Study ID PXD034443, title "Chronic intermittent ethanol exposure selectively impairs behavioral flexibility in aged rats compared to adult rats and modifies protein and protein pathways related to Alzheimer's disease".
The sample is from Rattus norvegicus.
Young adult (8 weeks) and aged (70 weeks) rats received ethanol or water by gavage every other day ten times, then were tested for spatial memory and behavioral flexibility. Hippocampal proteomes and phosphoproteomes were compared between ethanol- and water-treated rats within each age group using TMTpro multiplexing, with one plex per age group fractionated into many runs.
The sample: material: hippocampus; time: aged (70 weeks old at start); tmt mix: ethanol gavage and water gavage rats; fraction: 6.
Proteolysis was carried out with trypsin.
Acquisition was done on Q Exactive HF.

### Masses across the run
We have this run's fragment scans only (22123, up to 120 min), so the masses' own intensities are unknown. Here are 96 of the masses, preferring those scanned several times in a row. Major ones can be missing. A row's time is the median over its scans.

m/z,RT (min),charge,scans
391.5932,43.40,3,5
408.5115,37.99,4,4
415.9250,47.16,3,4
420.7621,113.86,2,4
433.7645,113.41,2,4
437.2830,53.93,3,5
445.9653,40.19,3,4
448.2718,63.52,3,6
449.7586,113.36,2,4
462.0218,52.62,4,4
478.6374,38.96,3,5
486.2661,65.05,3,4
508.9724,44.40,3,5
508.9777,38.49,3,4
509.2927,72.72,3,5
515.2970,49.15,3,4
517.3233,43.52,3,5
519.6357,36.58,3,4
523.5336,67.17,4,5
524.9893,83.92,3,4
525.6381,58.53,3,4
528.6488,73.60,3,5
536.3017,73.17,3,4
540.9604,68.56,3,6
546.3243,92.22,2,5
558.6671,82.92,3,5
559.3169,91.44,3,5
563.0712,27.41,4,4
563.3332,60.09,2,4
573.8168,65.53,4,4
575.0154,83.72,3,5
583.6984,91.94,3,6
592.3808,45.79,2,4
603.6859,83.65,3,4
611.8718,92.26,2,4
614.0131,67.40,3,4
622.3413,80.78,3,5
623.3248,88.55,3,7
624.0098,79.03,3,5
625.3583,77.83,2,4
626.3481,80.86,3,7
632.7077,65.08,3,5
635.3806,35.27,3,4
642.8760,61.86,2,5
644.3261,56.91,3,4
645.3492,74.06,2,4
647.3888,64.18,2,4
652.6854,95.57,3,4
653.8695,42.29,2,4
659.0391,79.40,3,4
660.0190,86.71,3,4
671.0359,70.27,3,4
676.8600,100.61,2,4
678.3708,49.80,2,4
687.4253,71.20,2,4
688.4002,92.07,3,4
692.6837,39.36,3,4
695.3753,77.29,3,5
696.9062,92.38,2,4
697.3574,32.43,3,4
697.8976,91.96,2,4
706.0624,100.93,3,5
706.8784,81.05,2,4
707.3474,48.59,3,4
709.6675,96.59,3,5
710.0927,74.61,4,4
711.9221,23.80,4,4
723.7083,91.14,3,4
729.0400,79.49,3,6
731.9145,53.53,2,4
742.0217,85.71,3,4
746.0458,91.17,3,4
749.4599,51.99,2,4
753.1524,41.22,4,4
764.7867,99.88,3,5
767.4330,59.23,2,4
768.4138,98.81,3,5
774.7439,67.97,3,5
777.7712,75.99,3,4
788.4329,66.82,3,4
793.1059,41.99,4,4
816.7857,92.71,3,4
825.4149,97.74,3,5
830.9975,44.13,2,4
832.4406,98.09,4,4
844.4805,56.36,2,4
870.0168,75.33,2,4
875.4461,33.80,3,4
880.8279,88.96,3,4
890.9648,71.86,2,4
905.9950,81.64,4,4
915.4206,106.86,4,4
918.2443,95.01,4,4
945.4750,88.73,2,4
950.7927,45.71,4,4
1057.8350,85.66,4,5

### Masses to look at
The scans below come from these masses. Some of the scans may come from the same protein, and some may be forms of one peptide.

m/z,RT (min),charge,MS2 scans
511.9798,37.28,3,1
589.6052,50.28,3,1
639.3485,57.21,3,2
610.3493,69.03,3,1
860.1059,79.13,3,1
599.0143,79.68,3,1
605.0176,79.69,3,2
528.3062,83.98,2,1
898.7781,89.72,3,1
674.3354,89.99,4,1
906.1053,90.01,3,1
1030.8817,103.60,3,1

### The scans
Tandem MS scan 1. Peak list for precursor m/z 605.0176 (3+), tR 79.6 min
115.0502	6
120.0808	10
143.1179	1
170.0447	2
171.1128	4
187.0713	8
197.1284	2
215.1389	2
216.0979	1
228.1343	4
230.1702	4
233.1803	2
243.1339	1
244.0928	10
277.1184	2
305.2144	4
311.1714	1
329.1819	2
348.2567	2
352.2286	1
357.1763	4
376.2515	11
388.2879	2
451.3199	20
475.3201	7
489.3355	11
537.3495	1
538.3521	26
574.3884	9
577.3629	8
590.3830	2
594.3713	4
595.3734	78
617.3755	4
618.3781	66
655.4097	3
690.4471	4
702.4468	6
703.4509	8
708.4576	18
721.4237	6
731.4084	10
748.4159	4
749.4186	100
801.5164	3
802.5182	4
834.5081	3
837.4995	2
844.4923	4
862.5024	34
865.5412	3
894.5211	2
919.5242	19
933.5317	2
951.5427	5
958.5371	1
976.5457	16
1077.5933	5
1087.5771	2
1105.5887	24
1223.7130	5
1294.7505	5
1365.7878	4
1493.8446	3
Peak annotations: [(451.3199, "y1 +K[TMTpro]"), (538.3521, "y2 +S"), (595.3734, "y3 +G"), (708.4576, "y4 +L"), (837.4995, "y5 +E"), (894.5211, "y6 +G"), (951.5427, "y7 +G"), (376.2515, "b1 +[TMTpro]-A"), (489.3355, "b2 +I"), (618.3781, "b3 +E"), (749.4186, "b4 +M"), (862.5024, "b5 +L"), (919.5242, "b6 +G"), (976.5457, "b7 +G"), (1105.5887, "b8 +E"), (577.3629, "y3-H2O"), (690.4471, "y4-H2O"), (933.5317, "y7-H2O"), (731.4084, "b4-H2O"), (844.4923, "b5-H2O"), (958.5371, "b7-H2O"), (1087.5771, "b8-H2O"), (348.2567, "a1"), (590.3830, "a3"), (721.4237, "a4"), (834.5081, "a5"), (1077.5933, "a8"), (115.0502, "int(GG)"), (143.1179, "int(LG-CO)"), (171.1128, "int(LG)"), (187.0713, "int(GE)"), (215.1389, "int(IE-CO)"), (228.1343, "int(LGG)"), (243.1339, "int(IE)"), (244.0928, "int(GGE)"), (357.1763, "int(LGGE)"), (305.2144, "tag ion")]
Possible peptides:
1. [TMTpro]-AIEMLGGELGSK[TMTpro]	confident
From: Fumarate hydratase, mitochondrial (Fh, P14408)

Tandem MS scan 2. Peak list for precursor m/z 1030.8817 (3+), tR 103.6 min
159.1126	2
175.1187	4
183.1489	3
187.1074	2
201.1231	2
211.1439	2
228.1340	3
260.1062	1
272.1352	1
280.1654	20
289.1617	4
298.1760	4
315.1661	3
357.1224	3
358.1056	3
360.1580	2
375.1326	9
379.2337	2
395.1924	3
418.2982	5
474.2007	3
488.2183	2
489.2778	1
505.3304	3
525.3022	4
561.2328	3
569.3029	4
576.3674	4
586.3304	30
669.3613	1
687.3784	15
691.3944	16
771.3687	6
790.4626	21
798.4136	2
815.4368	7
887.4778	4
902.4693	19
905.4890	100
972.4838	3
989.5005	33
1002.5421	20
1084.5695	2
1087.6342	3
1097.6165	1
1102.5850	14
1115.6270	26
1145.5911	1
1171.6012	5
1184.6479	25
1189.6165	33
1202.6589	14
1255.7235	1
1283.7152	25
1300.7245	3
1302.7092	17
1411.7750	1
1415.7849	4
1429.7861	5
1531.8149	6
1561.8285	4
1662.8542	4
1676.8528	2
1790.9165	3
Peak annotations: [(175.1187, "y1 +R"), (289.1617, "y2 +N"), (489.2778, "y4 +SL"), (586.3304, "y5 +P"), (687.3784, "y6 +T"), (815.4368, "y7 +Q"), (902.4693, "y8 +S"), (989.5005, "y9 +S"), (1102.5850, "y10 +L"), (1189.6165, "y11 +S"), (1302.7092, "y12 +L"), (1415.7849, "y13 +L"), (418.2982, "b1 +[TMTpro]-L"), (505.3304, "b2 +S"), (576.3674, "b3 +A"), (691.3944, "b4 +D"), (790.4626, "b5 +V"), (905.4890, "b6 +D"), (1002.5421, "b7 +P"), (1115.6270, "b8 +L"), (1202.6589, "b9 +S"), (1429.7861, "b11 +VQ"), (272.1352, "y2-NH3"), (569.3029, "y5-NH3"), (669.3613, "y6-H2O"), (798.4136, "y7-NH3"), (1084.5695, "y10-H2O"), (1171.6012, "y11-H2O"), (887.4778, "b6-H2O"), (1097.6165, "b8-H2O"), (1184.6479, "b9-H2O"), (1283.7152, "b10-H2O"), (1411.7750, "b11-H2O"), (1087.6342, "a8"), (159.1126, "int(SV-CO)"), (183.1489, "int(PL-CO)"), (187.1074, "int(SV)"), (201.1231, "int(LS)"), (211.1439, "int(PL)"), (228.1340, "int(VQ)"), (260.1062, "int(QM)"), (280.1654, "int(PLS-H2O)"), (298.1760, "int(PLS)"), (315.1661, "int(SVQ)"), (360.1580, "int(MDL)"), (375.1326, "int(QMD)"), (474.2007, "int(VQMD)"), (488.2183, "int(QMDL)"), (525.3022, "int(PLSVQ)")]
Possible peptides:
1. [TMTpro]-LSADVDPLSVQMDLLSLSSQTPSLNR	confident
From: Prickle planar cell polarity protein 2 (Prickle2, A0ABK0LLG8)

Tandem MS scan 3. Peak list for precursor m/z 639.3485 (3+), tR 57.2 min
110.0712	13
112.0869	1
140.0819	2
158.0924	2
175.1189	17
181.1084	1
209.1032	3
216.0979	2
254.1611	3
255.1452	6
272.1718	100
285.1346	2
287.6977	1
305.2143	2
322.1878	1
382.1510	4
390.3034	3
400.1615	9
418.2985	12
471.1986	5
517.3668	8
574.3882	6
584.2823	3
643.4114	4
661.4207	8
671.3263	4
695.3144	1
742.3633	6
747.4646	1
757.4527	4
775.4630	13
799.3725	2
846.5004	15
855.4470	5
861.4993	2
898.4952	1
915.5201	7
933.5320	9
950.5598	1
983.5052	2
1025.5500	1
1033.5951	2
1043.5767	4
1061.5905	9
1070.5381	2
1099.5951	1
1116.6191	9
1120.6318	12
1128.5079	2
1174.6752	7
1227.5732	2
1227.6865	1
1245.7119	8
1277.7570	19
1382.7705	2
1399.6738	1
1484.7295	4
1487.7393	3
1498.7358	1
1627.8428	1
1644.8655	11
Peak annotations: [(175.1189, "y1 +R"), (272.1718, "y2 +P"), (671.3263, "y5 +HFD"), (742.3633, "y6 +A"), (855.4470, "y7 +L"), (983.5052, "y8 +Q"), (1070.5381, "y9 +S"), (1399.6738, "y13"), (1498.7358, "y14 +V"), (418.2985, "b1 +[TMTpro]-I"), (517.3668, "b2 +V"), (574.3882, "b3 +G"), (661.4207, "b4 +S"), (775.4630, "b5 +N"), (846.5004, "b6 +A"), (933.5320, "b7 +S"), (1061.5905, "b8 +Q"), (1174.6752, "b9 +L"), (1245.7119, "b10 +A"), (1382.7705, "b11 +H"), (1644.8655, "b13 +FD"), (158.0924, "y1-NH3"), (254.1611, "y2-H2O"), (255.1452, "y2-NH3"), (643.4114, "b4-H2O"), (757.4527, "b5-H2O"), (915.5201, "b7-H2O"), (1043.5767, "b8-H2O"), (1627.8428, "b13-NH3"), (390.3034, "a1"), (747.4646, "a5"), (1033.5951, "a8"), (181.1084, "int(AH-CO)"), (209.1032, "int(AH)"), (216.0979, "int(SQ)"), (285.1346, "int(HF)"), (322.1878, "int(LAH)"), (400.1615, "int(HFD)"), (471.1986, "int(AHFD)"), (110.0712, "Imm-H"), (112.0869, "Imm-R-NH3"), (305.2143, "tag ion")]
Possible peptides:
1. [TMTpro]-IVGSNASQLAHFDPR	confident
From: Glycerol-3-phosphate dehydrogenase [NAD(+)], cytoplasmic (Gpd1, O35077)

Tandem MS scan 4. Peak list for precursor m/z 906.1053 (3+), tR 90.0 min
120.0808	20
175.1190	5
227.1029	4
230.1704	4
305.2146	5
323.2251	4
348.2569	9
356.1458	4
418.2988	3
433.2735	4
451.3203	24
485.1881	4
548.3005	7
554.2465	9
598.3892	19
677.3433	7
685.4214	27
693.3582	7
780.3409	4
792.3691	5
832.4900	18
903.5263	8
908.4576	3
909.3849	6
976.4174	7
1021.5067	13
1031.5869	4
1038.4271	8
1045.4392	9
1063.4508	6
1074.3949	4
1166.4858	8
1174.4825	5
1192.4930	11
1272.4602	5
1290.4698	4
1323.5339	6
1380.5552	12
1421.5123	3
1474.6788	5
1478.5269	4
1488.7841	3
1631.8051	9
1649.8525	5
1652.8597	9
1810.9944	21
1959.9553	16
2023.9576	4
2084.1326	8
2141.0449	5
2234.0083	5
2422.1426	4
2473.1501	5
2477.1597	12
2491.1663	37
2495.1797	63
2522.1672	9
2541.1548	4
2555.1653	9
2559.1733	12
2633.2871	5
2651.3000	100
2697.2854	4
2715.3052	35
Peak annotations: none made
Possible peptides: no reliable match

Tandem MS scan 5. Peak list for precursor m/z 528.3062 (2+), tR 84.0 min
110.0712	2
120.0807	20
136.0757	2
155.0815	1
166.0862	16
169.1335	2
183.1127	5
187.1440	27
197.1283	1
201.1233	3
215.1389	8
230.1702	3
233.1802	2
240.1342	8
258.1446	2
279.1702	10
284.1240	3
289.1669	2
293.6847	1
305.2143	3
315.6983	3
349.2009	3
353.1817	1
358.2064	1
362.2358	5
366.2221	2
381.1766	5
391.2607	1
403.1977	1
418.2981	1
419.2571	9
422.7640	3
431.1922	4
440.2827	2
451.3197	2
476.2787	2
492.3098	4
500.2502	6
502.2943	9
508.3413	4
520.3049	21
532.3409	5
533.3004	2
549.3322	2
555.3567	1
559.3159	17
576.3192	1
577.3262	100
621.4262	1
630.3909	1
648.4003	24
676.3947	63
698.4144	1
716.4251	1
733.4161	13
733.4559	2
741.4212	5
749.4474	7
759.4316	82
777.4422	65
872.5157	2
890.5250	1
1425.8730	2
Peak annotations: [(166.0862, "y1 +F"), (279.1702, "y2 +L"), (362.2358, "b1 +[TMTpro]-G"), (419.2571, "b2 +G"), (520.3049, "b3 +T"), (577.3262, "b4 +G"), (676.3947, "b5 +V"), (777.4422, "b6 +T"), (890.5250, "b7 +L"), (502.2943, "b3-H2O"), (559.3159, "b4-H2O"), (759.4316, "b6-H2O"), (872.5157, "b7-H2O"), (391.2607, "a2"), (492.3098, "a3"), (549.3322, "a4"), (648.4003, "a5"), (749.4474, "a6"), (183.1127, "int(VT-H2O)"), (187.1440, "int(TL-CO)"), (197.1283, "int(TL-H2O)"), (201.1233, "int(VT)"), (215.1389, "int(TL)"), (240.1342, "int(TGV-H2O)"), (258.1446, "int(TGV)"), (120.0807, "Imm-F"), (305.2143, "tag ion")]
Possible peptides:
1. [TMTpro]-GGTGVTLF	confident
From: Tyrosine-protein kinase Fyn (Fyn, Q62844)

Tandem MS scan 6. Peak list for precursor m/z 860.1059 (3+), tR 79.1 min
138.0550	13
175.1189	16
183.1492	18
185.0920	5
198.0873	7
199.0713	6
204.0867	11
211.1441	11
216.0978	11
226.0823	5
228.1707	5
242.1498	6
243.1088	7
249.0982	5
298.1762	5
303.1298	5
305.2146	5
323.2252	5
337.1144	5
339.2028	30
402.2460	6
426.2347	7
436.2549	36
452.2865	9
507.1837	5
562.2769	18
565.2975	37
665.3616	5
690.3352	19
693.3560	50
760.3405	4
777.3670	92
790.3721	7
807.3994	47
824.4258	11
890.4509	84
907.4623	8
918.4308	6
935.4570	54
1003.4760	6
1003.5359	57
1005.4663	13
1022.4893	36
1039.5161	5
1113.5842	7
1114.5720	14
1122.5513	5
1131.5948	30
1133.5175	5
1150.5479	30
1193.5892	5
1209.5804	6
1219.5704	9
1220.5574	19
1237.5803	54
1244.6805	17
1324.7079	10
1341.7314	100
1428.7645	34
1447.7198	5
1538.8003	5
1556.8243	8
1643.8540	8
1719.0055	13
Peak annotations: [(175.1189, "y1 +R"), (402.2460, "y3 +NI"), (562.2769, "y4 +C[Carbamidomethyl]"), (690.3352, "y5 +Q"), (777.3670, "y6 +S"), (890.4509, "y7 +L"), (1003.5359, "y8 +L"), (1131.5948, "y9 +Q"), (1244.6805, "y10 +L"), (1341.7314, "y11 +P"), (1428.7645, "y12 +S"), (1556.8243, "y13 +Q"), (1643.8540, "y14 +S"), (436.2549, "b1 +[TMTpro]-M"), (565.2975, "b2 +E"), (693.3560, "b3 +Q"), (807.3994, "b4 +N"), (935.4570, "b5 +Q"), (1022.4893, "b6 +S"), (1150.5479, "b7 +Q"), (1237.5803, "b8 +S"), (1447.7198, "b10 +PL"), (760.3405, "y6-NH3"), (1113.5842, "y9-H2O"), (1114.5720, "y9-NH3"), (1324.7079, "y11-NH3"), (1538.8003, "y13-H2O"), (790.3721, "b4-NH3"), (918.4308, "b5-NH3"), (1005.4663, "b6-NH3"), (1133.5175, "b7-NH3"), (1219.5704, "b8-H2O"), (1220.5574, "b8-NH3"), (665.3616, "a3"), (907.4623, "a5"), (1122.5513, "a7"), (1209.5804, "a8"), (183.1492, "int(PL-CO)"), (185.0920, "int(SP)"), (198.0873, "int(QS-H2O)"), (211.1441, "int(PL)"), (216.0978, "int(QS)"), (242.1498, "int(LQ)"), (243.1088, "int(QN)"), (298.1762, "int(SPL)"), (303.1298, "int(SQS)"), (339.2028, "int(PLQ)"), (426.2347, "int(QSPL)"), (452.2865, "int(PLQL)"), (305.2146, "tag ion")]
Possible peptides:
1. [TMTpro]-MEQNQSQSPLQLLSQC[Carbamidomethyl]NIR	confident
From: Prickle planar cell polarity protein 2 (Prickle2, A0ABK0LLG8)

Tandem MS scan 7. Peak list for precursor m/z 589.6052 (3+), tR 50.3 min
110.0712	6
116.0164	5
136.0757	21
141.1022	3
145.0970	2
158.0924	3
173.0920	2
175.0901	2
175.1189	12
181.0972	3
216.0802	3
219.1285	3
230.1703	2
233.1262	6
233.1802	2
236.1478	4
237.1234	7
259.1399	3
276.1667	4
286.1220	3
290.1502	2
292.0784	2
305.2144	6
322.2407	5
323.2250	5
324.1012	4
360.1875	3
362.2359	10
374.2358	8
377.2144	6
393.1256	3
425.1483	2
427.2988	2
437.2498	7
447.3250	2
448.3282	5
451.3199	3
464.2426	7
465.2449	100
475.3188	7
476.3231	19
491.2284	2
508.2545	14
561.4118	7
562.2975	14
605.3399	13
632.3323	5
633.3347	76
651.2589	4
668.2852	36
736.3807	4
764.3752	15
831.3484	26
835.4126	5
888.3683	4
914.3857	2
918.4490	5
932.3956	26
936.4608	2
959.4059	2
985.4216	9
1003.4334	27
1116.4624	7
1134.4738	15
Peak annotations: [(175.1189, "y1 +R"), (276.1667, "y2 +T"), (377.2144, "y3 +T"), (508.2545, "y4 +M"), (668.2852, "y5 +C[Carbamidomethyl]"), (831.3484, "y6 +Y"), (932.3956, "y7 +T"), (1003.4334, "y8 +A"), (1134.4738, "y9 +M"), (465.2449, "b1 +[TMTpro]-C[Carbamidomethyl]"), (562.2975, "b2 +P"), (633.3347, "b3 +A"), (764.3752, "b4 +M"), (835.4126, "b5 +A"), (936.4608, "b6 +T"), (158.0924, "y1-NH3"), (259.1399, "y2-NH3"), (360.1875, "y3-NH3"), (491.2284, "y4-NH3"), (651.2589, "y5-NH3"), (914.3857, "y7-H2O"), (985.4216, "y8-H2O"), (1116.4624, "y9-H2O"), (918.4490, "b6-H2O"), (437.2498, "a1"), (605.3399, "a3"), (736.3807, "a4"), (145.0970, "int(AT-CO)"), (173.0920, "int(AT)"), (292.0784, "int(C[Carbamidomethyl]M)"), (324.1012, "int(YC[Carbamidomethyl])"), (393.1256, "int(C[Carbamidomethyl]MT)"), (425.1483, "int(TYC[Carbamidomethyl])"), (136.0757, "Imm-Y"), (305.2144, "tag ion")]
Possible peptides:
1. [TMTpro]-C[Carbamidomethyl]PAMATYC[Carbamidomethyl]MTTR	confident
From: Ly-6/neurotoxin-like protein 1 (Lynx1, D4A6F2)

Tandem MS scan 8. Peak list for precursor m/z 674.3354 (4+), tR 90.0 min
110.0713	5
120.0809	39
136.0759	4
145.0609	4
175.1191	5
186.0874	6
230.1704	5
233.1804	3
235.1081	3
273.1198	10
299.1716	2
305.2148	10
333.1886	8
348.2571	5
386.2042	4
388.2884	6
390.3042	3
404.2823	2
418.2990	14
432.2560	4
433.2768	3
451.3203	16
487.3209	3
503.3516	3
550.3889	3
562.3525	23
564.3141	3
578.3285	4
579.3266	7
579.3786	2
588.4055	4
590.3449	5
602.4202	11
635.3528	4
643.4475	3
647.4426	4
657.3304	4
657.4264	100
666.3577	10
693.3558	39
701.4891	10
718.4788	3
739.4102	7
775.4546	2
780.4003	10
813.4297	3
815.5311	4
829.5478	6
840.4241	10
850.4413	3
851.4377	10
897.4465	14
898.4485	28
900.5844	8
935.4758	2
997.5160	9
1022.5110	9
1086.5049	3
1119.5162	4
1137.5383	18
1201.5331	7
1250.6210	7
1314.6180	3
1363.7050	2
Peak annotations: [(175.1191, "y1 +R"), (333.1886, "y3 +GT"), (432.2560, "y4 +V"), (579.3266, "y5 +F"), (666.3577, "y6 +S"), (780.4003, "y7 +N"), (851.4377, "y8 +A"), (418.2990, "b1 +[TMTpro]-L"), (578.3285, "b2 +C[Carbamidomethyl]"), (693.3558, "b3 +D"), (840.4241, "b4 +F"), (897.4465, "b5 +G"), (1250.6210, "b9-H2O"), (1363.7050, "b10-H2O"), (390.3042, "a1"), (273.1198, "int(SGQ)"), (299.1716, "int(GQL)"), (386.2042, "int(SGQL)"), (120.0809, "Imm-F"), (305.2148, "tag ion")]
Possible peptides:
1. [TMTpro]-LC[Carbamidomethyl]DFGVSGQLIDSM[Oxidation]ANSFVGTR	confident
From: Dual specificity mitogen-activated protein kinase kinase 1 (Map2k1, Q01986) (or a close relative)
Probable second peptide in the scan: [TMTpro]-VVVVQAISALC[Carbamidomethyl]QK[TMTpro]/3 at m/z 675.08, with y1 451.3203, b2 503.3516, y2 579.3786, b3 602.4202, b4 701.4891, y3 739.4102, b5 829.5478, b6 900.5844

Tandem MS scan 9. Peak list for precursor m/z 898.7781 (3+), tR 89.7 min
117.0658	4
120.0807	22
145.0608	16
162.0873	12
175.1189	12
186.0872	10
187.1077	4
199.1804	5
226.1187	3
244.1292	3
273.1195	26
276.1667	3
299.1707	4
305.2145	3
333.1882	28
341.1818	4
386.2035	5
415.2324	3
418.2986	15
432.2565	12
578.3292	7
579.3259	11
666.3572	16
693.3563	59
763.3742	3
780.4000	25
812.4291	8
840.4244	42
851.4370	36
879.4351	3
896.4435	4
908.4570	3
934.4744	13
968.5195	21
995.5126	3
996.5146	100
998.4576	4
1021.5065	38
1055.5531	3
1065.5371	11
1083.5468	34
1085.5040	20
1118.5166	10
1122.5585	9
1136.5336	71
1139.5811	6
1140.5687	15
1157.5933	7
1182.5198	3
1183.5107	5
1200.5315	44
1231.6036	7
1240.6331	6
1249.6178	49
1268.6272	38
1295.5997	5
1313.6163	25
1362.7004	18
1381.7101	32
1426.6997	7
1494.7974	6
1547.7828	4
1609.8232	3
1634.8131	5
The same neutral mass as scan 8, in a different charge state and at about the same time. Recurring here: that scan's b4, y1, y3, y4, y5, y6, y7 and y8.
Peak annotations: [(175.1189, "y1 +R"), (276.1667, "y2 +T"), (333.1882, "y3 +G"), (432.2565, "y4 +V"), (579.3259, "y5 +F"), (666.3572, "y6 +S"), (780.4000, "y7 +N"), (851.4370, "y8 +A"), (1085.5040, "y10 +SM[Oxidation]"), (1200.5315, "y11 +D"), (1313.6163, "y12 +I"), (1426.6997, "y13 +L"), (418.2986, "b1 +[TMTpro]-L"), (578.3292, "b2 +C[Carbamidomethyl]"), (693.3563, "b3 +D"), (840.4244, "b4 +F"), (996.5146, "b6 +GV"), (1083.5468, "b7 +S"), (1140.5687, "b8 +G"), (1268.6272, "b9 +Q"), (1381.7101, "b10 +L"), (1494.7974, "b11 +I"), (1609.8232, "b12 +D"), (415.2324, "y4-NH3"), (763.3742, "y7-NH3"), (934.4744, "y9-CH4SO"), (1021.5065, "y10-CH4SO"), (1136.5336, "y11-CH4SO"), (1182.5198, "y11-H2O"), (1183.5107, "y11-NH3"), (1249.6178, "y12-CH4SO"), (1295.5997, "y12-H2O"), (1362.7004, "y13-CH4SO"), (1547.7828, "y15-CH4SO"), (1634.8131, "y16-CH4SO"), (879.4351, "b5-H2O"), (1065.5371, "b7-H2O"), (1122.5585, "b8-H2O"), (812.4291, "a4"), (968.5195, "a6"), (1055.5531, "a7"), (1240.6331, "a9"), (117.0658, "int(SG-CO)"), (145.0608, "int(SG)"), (186.0872, "int(GQ)"), (187.1077, "int(VS)"), (226.1187, "int(GVS-H2O)"), (244.1292, "int(GVS)"), (273.1195, "int(SGQ)"), (299.1707, "int(GQL)"), (386.2035, "int(SGQL)"), (120.0807, "Imm-F"), (305.2145, "tag ion")]
Possible peptides:
1. [TMTpro]-LC[Carbamidomethyl]DFGVSGQLIDSM[Oxidation]ANSFVGTR	confident
From: Dual specificity mitogen-activated protein kinase kinase 1 (Map2k1, Q01986) (or a close relative)

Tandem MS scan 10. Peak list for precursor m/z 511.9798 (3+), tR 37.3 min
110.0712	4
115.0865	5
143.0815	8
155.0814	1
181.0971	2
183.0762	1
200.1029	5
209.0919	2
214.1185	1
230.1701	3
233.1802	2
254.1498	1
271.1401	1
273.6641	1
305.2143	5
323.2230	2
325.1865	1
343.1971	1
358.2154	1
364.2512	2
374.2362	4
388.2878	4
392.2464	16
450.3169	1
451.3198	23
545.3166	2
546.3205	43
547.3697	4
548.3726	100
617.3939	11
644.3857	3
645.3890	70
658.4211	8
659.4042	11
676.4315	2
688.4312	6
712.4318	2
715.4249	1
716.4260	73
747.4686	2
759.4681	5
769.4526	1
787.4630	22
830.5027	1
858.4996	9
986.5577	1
Peak annotations: [(451.3198, "y1 +K[TMTpro]"), (548.3726, "y2 +P"), (676.4315, "y3 +Q"), (747.4686, "y4 +A"), (374.2362, "y4(2+)"), (392.2464, "b1 +[TMTpro]-S"), (546.3205, "b3 +PG"), (645.3890, "b4 +V"), (716.4260, "b5 +A"), (787.4630, "b6 +A"), (858.4996, "b7 +A"), (986.5577, "b8 +Q"), (658.4211, "y3-H2O"), (659.4042, "y3-NH3"), (769.4526, "b6-H2O"), (364.2512, "a1"), (617.3939, "a4"), (688.4312, "a5"), (759.4681, "a6"), (830.5027, "a7"), (115.0865, "int(AA-CO)"), (143.0815, "int(AA)"), (155.0814, "int(PG)"), (200.1029, "int(AQ)"), (214.1185, "int(AAA)"), (254.1498, "int(PGV)"), (271.1401, "int(AAQ)"), (325.1865, "int(PGVA)"), (305.2143, "tag ion")]
Possible peptides:
1. [TMTpro]-SPGVAAAQPK[TMTpro]	confident
From: Electrogenic aspartate/glutamate antiporter SLC25A12, mitochondrial (Slc25a12, F1LX07)

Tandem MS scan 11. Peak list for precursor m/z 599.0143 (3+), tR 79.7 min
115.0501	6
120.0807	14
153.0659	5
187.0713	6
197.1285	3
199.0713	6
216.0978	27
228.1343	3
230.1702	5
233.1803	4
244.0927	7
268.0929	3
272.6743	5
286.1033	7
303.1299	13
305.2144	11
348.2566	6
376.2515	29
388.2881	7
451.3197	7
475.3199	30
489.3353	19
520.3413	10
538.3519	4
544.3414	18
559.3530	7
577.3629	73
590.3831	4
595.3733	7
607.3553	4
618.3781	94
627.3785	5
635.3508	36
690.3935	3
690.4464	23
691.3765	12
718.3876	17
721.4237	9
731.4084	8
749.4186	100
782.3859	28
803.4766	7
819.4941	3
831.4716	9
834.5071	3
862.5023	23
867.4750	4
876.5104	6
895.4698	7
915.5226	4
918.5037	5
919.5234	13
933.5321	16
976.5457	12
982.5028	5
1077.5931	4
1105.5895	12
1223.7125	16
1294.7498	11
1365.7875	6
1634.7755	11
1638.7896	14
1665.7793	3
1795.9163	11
Peak annotations: none made
Possible peptides: unknown

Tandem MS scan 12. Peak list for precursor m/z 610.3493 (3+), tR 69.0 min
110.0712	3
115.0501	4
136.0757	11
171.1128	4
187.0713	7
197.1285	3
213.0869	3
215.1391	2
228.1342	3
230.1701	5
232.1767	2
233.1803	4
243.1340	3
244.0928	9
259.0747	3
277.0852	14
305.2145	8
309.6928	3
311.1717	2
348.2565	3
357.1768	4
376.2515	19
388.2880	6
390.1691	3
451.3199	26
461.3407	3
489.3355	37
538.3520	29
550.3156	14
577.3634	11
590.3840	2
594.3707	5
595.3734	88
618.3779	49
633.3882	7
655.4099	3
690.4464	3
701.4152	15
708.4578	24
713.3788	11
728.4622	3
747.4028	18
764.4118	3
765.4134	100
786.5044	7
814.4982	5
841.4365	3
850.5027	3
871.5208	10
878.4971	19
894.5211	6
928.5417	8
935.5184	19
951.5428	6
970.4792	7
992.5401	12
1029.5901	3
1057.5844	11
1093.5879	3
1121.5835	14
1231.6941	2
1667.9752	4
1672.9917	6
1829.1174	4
Compared with scan 1, this peptide measures about 16.00 Da heavier. Recurring here: scan 1's b2, b3, y1, y2, y3, y4, y6 and y7. Moved by the same mass: that scan's b4 to 765.4134, b5 to 878.4971, b6 to 935.5184, b7 to 992.5401, b8 to 1121.5835.
Peak annotations: [(451.3199, "y1 +K[TMTpro]"), (538.3520, "y2 +S"), (595.3734, "y3 +G"), (708.4578, "y4 +L"), (894.5211, "y6 +GE"), (951.5428, "y7 +G"), (376.2515, "b1 +[TMTpro]-A"), (489.3355, "b2 +I"), (618.3779, "b3 +E"), (765.4134, "b4 +M[Oxidation]"), (878.4971, "b5 +L"), (935.5184, "b6 +G"), (992.5401, "b7 +G"), (1121.5835, "b8 +E"), (577.3634, "y3-H2O"), (690.4464, "y4-H2O"), (701.4152, "b4-CH4SO"), (747.4028, "b4-H2O"), (814.4982, "b5-CH4SO"), (871.5208, "b6-CH4SO"), (928.5417, "b7-CH4SO"), (1057.5844, "b8-CH4SO"), (348.2565, "a1"), (461.3407, "a2"), (590.3840, "a3"), (850.5027, "a5"), (1093.5879, "a8"), (115.0501, "int(GG)"), (171.1128, "int(LG)"), (187.0713, "int(GE)"), (215.1391, "int(IE-CO)"), (228.1342, "int(LGG)"), (243.1340, "int(IE)"), (244.0928, "int(GGE)"), (259.0747, "int(EM[Oxidation]-H2O)"), (277.0852, "int(EM[Oxidation])"), (357.1768, "int(LGGE)"), (390.1691, "int(IEM[Oxidation])"), (305.2145, "tag ion")]
Possible peptides:
1. [TMTpro]-AIEM[Oxidation]LGGELGSK[TMTpro]	confident
From: Fumarate hydratase, mitochondrial (Fh, P14408)

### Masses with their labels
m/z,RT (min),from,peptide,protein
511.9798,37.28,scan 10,[TMTpro]-SPGVAAAQPK[TMTpro],Slc25a12
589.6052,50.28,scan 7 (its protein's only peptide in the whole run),[TMTpro]-C[Carbamidomethyl]PAMATYC[Carbamidomethyl]MTTR,Lynx1 (rests on one peptide)
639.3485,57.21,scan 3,[TMTpro]-IVGSNASQLAHFDPR,Gpd1
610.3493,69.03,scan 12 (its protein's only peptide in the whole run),[TMTpro]-AIEM[Oxidation]LGGELGSK[TMTpro],Fh (rests on one peptide)
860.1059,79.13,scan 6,[TMTpro]-MEQNQSQSPLQLLSQC[Carbamidomethyl]NIR,Prickle2
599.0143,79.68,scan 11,unlabelled,-
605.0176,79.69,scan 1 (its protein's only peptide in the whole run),[TMTpro]-AIEMLGGELGSK[TMTpro],Fh (rests on one peptide)
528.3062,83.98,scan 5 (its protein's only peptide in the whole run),[TMTpro]-GGTGVTLF,Fyn (rests on one peptide)
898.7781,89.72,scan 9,[TMTpro]-LC[Carbamidomethyl]DFGVSGQLIDSM[Oxidation]ANSFVGTR,Map2k1 (or a close relative)
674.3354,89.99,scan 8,[TMTpro]-LC[Carbamidomethyl]DFGVSGQLIDSM[Oxidation]ANSFVGTR,Map2k1 (or a close relative)
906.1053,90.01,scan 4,unlabelled,-
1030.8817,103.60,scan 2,[TMTpro]-LSADVDPLSVQMDLLSLSSQTPSLNR,Prickle2

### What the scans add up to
- Scans 2 and 6: 2 peptides of Prickle planar cell polarity protein 2 (Prickle2, A0ABK0LLG8). These scans cover residues 365-390 and 407-425 of its 847 residues.